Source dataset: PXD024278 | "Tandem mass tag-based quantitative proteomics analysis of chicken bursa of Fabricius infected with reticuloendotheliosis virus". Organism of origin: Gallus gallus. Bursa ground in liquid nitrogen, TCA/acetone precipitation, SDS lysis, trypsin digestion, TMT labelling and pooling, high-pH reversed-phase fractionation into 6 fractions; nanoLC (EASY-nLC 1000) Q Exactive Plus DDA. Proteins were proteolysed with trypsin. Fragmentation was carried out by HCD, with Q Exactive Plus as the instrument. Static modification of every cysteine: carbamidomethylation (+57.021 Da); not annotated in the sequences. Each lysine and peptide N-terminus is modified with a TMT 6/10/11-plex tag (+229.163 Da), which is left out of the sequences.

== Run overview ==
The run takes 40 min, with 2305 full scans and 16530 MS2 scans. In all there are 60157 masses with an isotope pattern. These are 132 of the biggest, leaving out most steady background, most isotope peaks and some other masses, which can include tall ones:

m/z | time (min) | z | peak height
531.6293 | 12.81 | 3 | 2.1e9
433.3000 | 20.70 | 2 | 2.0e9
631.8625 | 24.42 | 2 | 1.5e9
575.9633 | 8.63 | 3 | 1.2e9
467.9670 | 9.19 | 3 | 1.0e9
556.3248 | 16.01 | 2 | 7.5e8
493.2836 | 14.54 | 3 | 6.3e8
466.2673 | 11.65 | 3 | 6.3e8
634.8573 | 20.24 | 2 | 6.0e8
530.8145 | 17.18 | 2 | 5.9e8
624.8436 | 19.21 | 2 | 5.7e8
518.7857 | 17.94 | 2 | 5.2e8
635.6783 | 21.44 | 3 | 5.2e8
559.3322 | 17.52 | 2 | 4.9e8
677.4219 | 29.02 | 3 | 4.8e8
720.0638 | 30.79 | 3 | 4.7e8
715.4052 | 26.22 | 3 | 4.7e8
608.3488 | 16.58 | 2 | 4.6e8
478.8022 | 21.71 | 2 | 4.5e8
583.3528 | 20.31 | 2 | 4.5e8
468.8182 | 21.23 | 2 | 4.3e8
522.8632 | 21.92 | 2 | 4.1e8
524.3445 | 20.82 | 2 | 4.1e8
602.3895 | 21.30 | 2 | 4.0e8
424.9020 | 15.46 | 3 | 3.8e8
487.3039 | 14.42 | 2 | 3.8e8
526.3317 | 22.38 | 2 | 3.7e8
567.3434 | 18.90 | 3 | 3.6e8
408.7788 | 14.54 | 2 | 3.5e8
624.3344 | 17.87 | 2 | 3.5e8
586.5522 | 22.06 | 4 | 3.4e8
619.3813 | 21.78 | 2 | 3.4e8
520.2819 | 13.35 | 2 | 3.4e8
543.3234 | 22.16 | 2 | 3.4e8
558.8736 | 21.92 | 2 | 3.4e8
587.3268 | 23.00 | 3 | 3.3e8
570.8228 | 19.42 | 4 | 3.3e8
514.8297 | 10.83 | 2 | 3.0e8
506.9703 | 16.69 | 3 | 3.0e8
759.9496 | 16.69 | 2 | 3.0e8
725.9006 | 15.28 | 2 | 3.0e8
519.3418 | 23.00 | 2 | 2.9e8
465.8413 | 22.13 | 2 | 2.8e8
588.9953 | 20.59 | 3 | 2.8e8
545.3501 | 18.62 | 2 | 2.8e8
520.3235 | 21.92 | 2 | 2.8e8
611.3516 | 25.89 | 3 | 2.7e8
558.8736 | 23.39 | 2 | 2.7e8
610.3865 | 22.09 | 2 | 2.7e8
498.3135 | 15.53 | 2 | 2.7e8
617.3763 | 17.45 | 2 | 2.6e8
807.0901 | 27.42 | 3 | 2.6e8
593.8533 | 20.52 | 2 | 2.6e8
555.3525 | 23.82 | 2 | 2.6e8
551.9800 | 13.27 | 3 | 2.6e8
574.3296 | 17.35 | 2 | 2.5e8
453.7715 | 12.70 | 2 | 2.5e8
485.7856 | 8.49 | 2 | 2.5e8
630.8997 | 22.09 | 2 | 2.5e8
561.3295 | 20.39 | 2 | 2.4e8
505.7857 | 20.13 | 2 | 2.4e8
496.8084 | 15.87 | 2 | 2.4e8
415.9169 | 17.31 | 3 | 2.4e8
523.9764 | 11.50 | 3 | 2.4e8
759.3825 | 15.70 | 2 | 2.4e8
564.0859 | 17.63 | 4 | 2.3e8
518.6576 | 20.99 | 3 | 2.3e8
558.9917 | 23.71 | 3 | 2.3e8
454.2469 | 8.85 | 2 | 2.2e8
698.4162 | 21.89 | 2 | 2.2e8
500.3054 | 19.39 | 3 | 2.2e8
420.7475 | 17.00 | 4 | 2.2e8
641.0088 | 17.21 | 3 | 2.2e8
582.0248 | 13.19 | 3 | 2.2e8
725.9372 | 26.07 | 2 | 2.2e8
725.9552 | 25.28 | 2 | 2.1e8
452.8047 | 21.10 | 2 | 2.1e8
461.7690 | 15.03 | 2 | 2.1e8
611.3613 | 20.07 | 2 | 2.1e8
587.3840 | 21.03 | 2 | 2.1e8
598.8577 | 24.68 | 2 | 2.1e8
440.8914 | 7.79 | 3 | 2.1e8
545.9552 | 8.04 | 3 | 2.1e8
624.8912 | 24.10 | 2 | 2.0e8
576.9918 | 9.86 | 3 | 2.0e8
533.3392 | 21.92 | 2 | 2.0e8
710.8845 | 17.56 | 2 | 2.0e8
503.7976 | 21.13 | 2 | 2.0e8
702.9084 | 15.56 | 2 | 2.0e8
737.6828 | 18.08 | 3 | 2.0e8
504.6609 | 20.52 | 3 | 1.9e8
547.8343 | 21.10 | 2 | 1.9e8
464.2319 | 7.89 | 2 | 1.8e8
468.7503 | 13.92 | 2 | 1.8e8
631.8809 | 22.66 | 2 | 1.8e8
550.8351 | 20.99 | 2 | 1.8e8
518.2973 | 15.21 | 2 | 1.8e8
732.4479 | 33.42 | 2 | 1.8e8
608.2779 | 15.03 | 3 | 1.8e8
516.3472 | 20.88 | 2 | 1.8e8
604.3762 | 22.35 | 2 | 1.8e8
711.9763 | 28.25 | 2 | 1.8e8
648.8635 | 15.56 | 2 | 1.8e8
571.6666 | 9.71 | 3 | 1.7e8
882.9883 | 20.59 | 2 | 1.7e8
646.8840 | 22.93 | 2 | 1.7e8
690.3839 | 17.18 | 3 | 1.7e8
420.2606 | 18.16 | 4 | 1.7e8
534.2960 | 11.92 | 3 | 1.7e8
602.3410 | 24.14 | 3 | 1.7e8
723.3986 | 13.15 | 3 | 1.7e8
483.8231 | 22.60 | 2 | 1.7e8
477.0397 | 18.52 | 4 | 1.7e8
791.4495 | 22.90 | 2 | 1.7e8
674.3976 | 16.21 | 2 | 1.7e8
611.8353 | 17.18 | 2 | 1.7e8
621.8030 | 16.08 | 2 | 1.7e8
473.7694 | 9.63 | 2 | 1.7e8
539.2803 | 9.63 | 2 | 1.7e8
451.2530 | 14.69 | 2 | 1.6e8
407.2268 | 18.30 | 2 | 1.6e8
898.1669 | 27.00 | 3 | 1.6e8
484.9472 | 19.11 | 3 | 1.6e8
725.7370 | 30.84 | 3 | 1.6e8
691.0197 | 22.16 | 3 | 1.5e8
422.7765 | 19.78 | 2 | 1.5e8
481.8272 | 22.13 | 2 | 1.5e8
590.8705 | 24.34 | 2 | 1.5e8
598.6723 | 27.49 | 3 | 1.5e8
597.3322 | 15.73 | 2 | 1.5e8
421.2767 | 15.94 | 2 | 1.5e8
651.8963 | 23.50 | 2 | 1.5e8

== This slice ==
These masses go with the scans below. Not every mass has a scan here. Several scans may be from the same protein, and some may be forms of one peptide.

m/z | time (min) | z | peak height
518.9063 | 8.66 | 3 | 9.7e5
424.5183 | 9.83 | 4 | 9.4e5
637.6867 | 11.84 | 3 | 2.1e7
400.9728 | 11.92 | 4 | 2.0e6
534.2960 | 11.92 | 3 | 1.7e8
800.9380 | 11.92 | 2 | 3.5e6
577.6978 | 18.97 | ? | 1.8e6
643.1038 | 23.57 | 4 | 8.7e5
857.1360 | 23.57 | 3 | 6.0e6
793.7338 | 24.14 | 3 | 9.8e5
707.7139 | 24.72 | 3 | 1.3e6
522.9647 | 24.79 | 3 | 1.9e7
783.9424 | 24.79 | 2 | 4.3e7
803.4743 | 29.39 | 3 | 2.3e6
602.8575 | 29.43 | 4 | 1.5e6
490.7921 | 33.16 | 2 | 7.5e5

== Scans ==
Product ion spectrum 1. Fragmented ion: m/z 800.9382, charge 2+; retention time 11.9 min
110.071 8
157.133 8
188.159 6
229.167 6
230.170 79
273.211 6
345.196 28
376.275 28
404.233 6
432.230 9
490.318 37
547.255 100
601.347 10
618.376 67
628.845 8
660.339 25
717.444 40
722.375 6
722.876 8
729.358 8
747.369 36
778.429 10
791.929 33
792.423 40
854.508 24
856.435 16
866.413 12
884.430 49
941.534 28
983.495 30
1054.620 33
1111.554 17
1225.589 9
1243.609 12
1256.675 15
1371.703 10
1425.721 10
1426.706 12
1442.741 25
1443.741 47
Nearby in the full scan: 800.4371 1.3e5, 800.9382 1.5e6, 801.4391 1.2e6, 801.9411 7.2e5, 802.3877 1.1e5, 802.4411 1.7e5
Peptide call: DSDLSHVQNK (99%)
From: Synaptotagmin binding cytoplasmic RNA interacting protein (SYNCRIP, A0A3Q2UAF8)
Fragment annotation: b3 = 547.255 | intact tag = 230.170 | y3 = 618.376 | b6 = 884.430 | y4 = 717.444 | precursor-NH3^2 = 792.423 | y2 = 490.318 | b5 = 747.369 | precursor-H2O^2 = 791.929 | y7 = 1054.620 | b7 = 983.495 | y6 = 941.534 | b1 = 345.196 | y1 = 376.275 | b4 = 660.339 | y5 = 854.508 | b8 = 1111.554 | a6 = 856.435 | y9 = 1256.675 | b6-H2O = 866.413 | y3-NH3 = 601.347 | b2 = 432.230 | b9 = 1225.589 | y9^2 = 628.845 | b5-H2O = 729.358 | immonium H = 110.071 | a2 = 404.233

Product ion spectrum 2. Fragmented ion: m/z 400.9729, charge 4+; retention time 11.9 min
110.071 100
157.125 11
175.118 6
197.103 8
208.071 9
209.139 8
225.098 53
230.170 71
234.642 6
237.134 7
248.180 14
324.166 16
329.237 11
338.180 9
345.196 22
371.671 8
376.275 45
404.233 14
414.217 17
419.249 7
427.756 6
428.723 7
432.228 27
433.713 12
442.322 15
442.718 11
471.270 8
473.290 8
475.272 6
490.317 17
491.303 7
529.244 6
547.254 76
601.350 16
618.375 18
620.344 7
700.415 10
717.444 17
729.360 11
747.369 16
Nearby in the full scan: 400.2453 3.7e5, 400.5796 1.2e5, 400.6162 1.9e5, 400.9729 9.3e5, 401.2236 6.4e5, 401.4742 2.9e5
The same neutral mass as scan 1, at another charge and at about the same time. Shared peaks include scan 1's b1, b2, b3, b5, y1, y2, y3 and y4.
Peptide call: DSDLSHVQNK (99%)
From: Synaptotagmin binding cytoplasmic RNA interacting protein (SYNCRIP, A0A3Q2UAF8)
Fragment annotation: immonium H = 110.071 | b3 = 547.254 | intact tag = 230.170 | internal SH = 225.098 | y1 = 376.275 | b2 = 432.228 | b1 = 345.196 | y3 = 618.375 | y2 = 490.317 | y4 = 717.444 | b2-H2O = 414.217 | internal SHV = 324.166 | y3-NH3 = 601.350 | b5 = 747.369 | a2 = 404.233 | b6-H2O^2 = 433.713 | b6^2 = 442.718 | b5-H2O = 729.360 | y4-NH3 = 700.415 | internal LSH = 338.180 | internal SH-CO = 197.103 | internal HV-CO = 209.139 | y6^2 = 471.270 | y2-NH3 = 473.290 | internal HV = 237.134 | b3-H2O = 529.244 | y5^2 = 427.756

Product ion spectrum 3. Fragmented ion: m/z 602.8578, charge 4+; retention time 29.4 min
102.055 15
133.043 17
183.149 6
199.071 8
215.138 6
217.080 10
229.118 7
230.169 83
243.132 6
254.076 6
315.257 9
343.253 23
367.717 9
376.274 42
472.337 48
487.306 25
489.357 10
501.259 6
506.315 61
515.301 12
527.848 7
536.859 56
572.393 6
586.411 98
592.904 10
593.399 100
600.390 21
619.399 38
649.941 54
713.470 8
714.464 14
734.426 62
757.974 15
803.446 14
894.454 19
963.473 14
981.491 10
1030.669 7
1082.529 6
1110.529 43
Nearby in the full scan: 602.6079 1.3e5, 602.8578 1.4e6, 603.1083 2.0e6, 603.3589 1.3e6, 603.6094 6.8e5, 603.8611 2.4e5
Peptide call: IYIDCSEILEKPIK (99%)
From: Collagen alpha-1(XII) chain (COL12A1, P13944)
Fragment annotation: y6^2 = 593.399 | y3 = 586.411 | intact tag = 230.169 | b4 = 734.426 | b2 = 506.315 | y5^2 = 536.859 | y7^2 = 649.941 | y4^2 = 472.337 | b7 = 1110.529 | y1 = 376.274 | b3 = 619.399 | internal EK = 487.306 | b1 = 343.253 | internal LEK = 600.390 | b5 = 894.454 | immonium C(cam) = 133.043 | immonium E = 102.055 | y9^2 = 757.974 | b6-H2O = 963.473 | y8^2 = 714.464 | b6 = 981.491 | y2 = 489.357 | internal SE = 217.080 | a1 = 315.257 | internal SE-H2O = 199.071 | internal ILEK = 713.470 | y5-H2O^2 = 527.848 | internal ID = 229.118 | a7 = 1082.529 | internal EI-CO = 215.138 | internal EI = 243.132

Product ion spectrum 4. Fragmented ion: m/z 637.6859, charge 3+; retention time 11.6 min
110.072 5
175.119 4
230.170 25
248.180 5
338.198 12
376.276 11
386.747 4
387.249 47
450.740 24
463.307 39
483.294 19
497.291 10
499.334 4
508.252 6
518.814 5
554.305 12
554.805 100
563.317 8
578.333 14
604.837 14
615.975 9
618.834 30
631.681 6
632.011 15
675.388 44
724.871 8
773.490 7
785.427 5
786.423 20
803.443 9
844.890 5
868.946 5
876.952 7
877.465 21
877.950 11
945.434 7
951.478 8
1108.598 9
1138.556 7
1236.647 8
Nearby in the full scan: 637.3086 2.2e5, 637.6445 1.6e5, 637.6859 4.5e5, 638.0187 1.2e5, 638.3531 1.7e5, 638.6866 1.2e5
Peptide call: KADGYN(deam)QPDSK (99%)
From: Synaptotagmin binding cytoplasmic RNA interacting protein (SYNCRIP, A0A3Q2UAF8)
Fragment annotation: b6^2 = 554.805 | b3^2 = 387.249 | y4 = 675.388 | y2 = 463.307 | b7^2 = 618.834 | intact tag = 230.170 | y5-NH3 = 786.423 | precursor-NH3^3 = 632.011 | y3 = 578.333 | y4^2 = 338.198 | y1 = 376.276 | b5^2 = 497.291 | y5 = 803.443 | b6 = 1108.598 | b9^2 = 724.871 | b3 = 773.490 | y8 = 1138.556 | precursor-H2O^3 = 631.681 | y5-H2O = 785.427

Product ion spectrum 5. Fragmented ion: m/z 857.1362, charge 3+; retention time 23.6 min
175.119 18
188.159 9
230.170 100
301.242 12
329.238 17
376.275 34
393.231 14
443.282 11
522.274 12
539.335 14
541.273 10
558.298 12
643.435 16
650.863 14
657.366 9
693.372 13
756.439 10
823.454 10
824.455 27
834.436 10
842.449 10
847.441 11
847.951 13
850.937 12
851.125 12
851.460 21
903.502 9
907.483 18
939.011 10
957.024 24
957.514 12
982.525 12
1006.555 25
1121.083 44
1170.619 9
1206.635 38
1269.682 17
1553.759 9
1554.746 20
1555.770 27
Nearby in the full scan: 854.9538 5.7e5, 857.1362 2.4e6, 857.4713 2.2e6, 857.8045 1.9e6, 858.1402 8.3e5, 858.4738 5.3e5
Peptide call: VNYSPLSGPRPSESIVVPANTR (99%)
From: Collagen alpha-1(XII) chain (COL12A1, P13944)
Fragment annotation: intact tag = 230.170 | y21^2 = 1121.083 | b17^2 = 1006.555 | b16^2 = 957.024 | precursor-NH3^3 = 851.460 | b15^2 = 907.483 | y1 = 175.119 | b1 = 329.238 | y12 = 1269.682 | b10^2 = 650.863 | b4 = 693.372 | y5 = 558.298 | y19^2 = 982.525 | precursor-H2O^3 = 851.125 | b14^2 = 850.937 | a1 = 301.242 | b2 = 443.282 | y7 = 756.439 | y18^2 = 939.011 | y5-NH3 = 541.273 | b6 = 903.502 | y6 = 657.366

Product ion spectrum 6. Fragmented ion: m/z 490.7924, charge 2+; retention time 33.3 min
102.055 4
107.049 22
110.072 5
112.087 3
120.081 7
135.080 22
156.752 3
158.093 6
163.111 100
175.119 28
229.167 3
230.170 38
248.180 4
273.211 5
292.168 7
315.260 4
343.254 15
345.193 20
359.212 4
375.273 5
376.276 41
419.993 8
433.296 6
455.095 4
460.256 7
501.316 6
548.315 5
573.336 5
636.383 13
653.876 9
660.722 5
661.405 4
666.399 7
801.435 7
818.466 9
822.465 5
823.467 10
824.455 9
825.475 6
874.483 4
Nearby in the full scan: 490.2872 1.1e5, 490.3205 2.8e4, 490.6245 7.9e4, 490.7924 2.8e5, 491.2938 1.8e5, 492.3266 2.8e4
Peptide call: unidentified

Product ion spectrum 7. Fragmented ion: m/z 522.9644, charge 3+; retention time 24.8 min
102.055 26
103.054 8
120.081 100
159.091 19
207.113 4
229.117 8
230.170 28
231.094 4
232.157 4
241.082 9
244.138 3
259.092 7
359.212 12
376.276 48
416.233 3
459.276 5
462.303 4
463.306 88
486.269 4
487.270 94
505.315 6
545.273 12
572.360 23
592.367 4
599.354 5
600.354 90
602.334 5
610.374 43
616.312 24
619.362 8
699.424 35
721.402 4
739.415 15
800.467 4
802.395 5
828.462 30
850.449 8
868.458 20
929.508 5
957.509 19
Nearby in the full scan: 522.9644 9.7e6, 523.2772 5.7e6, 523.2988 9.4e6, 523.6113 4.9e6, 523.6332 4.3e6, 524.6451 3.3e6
Peptide call: EQIVEEFSK (99%)
From: Synaptotagmin binding cytoplasmic RNA interacting protein (SYNCRIP, A0A3Q2UAF8)
Fragment annotation: immonium F = 120.081 | b2 = 487.270 | b3 = 600.354 | y2 = 463.306 | y1 = 376.276 | y3 = 610.374 | b4 = 699.424 | b5 = 828.462 | intact tag = 230.170 | immonium E = 102.055 | a3 = 572.360 | y5 = 868.458 | b6 = 957.509 | y4 = 739.415 | b1 = 359.212 | internal EE-H2O = 241.082 | y5-H2O = 850.449 | internal VE = 229.117 | internal EE = 259.092 | a6 = 929.508 | a2 = 459.276 | a5 = 800.467 | y4-H2O = 721.402 | y3-H2O = 592.367 | y2^2 = 232.157

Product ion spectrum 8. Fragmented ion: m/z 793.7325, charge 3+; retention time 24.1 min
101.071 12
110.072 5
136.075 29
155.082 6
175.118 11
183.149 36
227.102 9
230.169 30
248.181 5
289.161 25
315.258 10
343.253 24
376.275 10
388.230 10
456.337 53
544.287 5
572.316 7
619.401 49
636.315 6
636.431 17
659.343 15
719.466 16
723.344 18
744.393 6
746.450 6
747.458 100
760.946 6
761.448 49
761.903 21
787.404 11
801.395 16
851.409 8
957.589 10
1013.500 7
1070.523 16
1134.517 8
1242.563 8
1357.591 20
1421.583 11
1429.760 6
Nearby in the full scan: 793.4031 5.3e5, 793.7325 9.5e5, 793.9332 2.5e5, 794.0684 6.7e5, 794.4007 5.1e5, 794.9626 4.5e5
Peptide call: IIYQPIN(deam)GDGPEQSTM(ox)VGGR picked at isotope +1 (90%)
From: Collagen alpha-1(XII) chain (COL12A1, P13944)
Fragment annotation: b4 = 747.458 | b2 = 456.337 | b3 = 619.401 | intact tag = 230.169 | immonium Y = 136.075 | y3 = 289.161 | b1 = 343.253 | y14-CH4SO = 1357.591 | y7 = 723.344 | y11-CH4SO = 1070.523 | a4 = 719.466 | y7-CH4SO = 659.343 | immonium Q = 101.071 | y1 = 175.118 | y8-CH4SO = 787.404 | y14 = 1421.583 | b6 = 957.589 | a1 = 315.258 | y4 = 388.230 | internal PE = 227.102 | y8 = 851.409 | y13-CH4SO = 1242.563 | y11 = 1134.517 | y10-CH4SO = 1013.500 | y6-CH4SO = 572.316 | y6 = 636.315 | internal GP = 155.082

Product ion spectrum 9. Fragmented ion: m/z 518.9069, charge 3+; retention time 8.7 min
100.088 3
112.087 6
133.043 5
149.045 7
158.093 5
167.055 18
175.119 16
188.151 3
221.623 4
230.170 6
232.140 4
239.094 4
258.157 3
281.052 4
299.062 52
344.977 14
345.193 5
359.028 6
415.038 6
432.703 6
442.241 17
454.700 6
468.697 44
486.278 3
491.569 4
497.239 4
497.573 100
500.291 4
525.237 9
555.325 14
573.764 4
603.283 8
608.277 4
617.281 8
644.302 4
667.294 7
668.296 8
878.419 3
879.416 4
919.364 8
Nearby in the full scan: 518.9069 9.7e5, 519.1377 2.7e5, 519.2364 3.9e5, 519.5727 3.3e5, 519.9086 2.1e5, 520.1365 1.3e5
Peptide call: DRCCDLPSM(ox)R (99%)
From: Collagen alpha-1(XII) chain (COL12A1, P13944)
Fragment annotation: precursor-CH4SO^3 = 497.573 | b5^2 = 468.697 | y4-CH4SO = 442.241 | y1 = 175.119 | y5-CH4SO = 555.325 | b6^2 = 525.237 | b5-NH3 = 919.364 | b8^2 = 617.281 | immonium R-NH3 = 112.087 | intact tag = 230.170 | y1-NH3 = 158.093 | b1 = 345.193 | immonium C(cam) = 133.043 | b3-NH3 = 644.302 | b8-H2O^2 = 608.277 | b7^2 = 573.764 | y2-CH4SO = 258.157

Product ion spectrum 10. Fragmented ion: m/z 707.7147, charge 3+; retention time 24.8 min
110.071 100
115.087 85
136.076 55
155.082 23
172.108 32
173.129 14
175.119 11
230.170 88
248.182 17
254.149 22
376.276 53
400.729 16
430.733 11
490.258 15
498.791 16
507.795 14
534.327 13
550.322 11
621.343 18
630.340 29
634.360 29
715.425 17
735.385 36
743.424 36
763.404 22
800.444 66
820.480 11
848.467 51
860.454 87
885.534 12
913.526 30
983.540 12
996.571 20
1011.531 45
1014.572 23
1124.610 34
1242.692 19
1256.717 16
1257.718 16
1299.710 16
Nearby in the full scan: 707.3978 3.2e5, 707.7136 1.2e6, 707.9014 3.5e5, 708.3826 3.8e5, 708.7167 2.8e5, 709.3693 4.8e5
Peptide call: YLDNIYLHPEEEK (99%)
From: UBX domain-containing protein 6 (UBXN6, A0A8V1AAH8)
Fragment annotation: immonium H = 110.071 | intact tag = 230.170 | y5 = 860.454 | immonium Y = 136.076 | y1 = 376.276 | b5 = 848.467 | b6 = 1011.531 | b4 = 735.385 | b7 = 1124.610 | y3 = 634.360 | y4 = 763.404 | b3 = 621.343 | y6-H2O^2 = 490.258 | a6 = 983.540 | a5 = 820.480 | y5^2 = 430.733

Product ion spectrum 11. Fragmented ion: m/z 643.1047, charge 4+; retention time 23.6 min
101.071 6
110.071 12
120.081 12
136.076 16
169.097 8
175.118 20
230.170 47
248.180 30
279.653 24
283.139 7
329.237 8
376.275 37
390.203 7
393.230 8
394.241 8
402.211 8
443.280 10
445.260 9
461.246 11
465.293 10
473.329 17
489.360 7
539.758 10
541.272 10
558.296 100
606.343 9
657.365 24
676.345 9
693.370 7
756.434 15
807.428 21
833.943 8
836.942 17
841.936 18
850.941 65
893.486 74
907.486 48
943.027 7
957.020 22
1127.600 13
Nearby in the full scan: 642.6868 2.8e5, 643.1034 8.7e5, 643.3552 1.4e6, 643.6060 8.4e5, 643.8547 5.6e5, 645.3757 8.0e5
Same neutral mass as scan 5, in a different charge state and at about the same time. The peaks in common include scan 5's b4, b14^2, b15^2, b16^2, y1, y5, y6 and y7.
Peptide call: VNYSPLSGPRPSESIVVPANTR (99%)
From: Collagen alpha-1(XII) chain (COL12A1, P13944)
Fragment annotation: y5 = 558.296 | b14^2 = 850.941 | b15^2 = 907.486 | intact tag = 230.170 | y5^2 = 279.653 | y6 = 657.365 | b16^2 = 957.020 | b13^2 = 807.428 | y1 = 175.118 | b14-H2O^2 = 841.936 | immonium Y = 136.076 | y7 = 756.434 | b9-NH3 = 1127.600 | y4 = 461.246 | y5-NH3 = 541.272 | b2 = 443.280 | b4-NH3 = 676.345 | b3 = 606.343 | y16^2 = 833.943 | b1 = 329.237 | internal PA = 169.097 | internal PAN = 283.139 | b4 = 693.370

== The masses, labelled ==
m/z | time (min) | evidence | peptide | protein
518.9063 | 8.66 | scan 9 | DRCCDLPSM(ox)R | COL12A1
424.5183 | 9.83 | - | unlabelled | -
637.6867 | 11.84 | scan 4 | KADGYN(deam)QPDSK | SYNCRIP
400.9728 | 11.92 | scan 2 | DSDLSHVQNK | SYNCRIP
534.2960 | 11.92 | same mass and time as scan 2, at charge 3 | DSDLSHVQNK | SYNCRIP
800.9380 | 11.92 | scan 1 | DSDLSHVQNK | SYNCRIP
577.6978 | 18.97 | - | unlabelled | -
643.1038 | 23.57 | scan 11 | VNYSPLSGPRPSESIVVPANTR | COL12A1
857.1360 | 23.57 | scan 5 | VNYSPLSGPRPSESIVVPANTR | COL12A1
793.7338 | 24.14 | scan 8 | IIYQPIN(deam)GDGPEQSTM(ox)VGGR picked at isotope +1 | COL12A1
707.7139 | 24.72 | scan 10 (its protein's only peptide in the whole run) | YLDNIYLHPEEEK | UBXN6 (rests on one peptide)
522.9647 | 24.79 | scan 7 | EQIVEEFSK | SYNCRIP
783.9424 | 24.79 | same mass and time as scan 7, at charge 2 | EQIVEEFSK | SYNCRIP
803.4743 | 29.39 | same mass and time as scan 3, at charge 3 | IYIDCSEILEKPIK | COL12A1
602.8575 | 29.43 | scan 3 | IYIDCSEILEKPIK | COL12A1
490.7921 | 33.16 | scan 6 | unlabelled | -

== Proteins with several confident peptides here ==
- Scans 1, 2, 4 and 7: 3 peptides of Synaptotagmin binding cytoplasmic RNA interacting protein (SYNCRIP, A0A3Q2UAF8). These scans cover residues 82-91, 257-265 and 566-576 of its 623 residues.
- Scans 3, 5, 8, 9 and 11: 4 peptides of Collagen alpha-1(XII) chain (COL12A1, P13944). These scans cover residues 1789-1808, 1970-1991, 2666-2679 and 2722-2731 of its 3124 residues.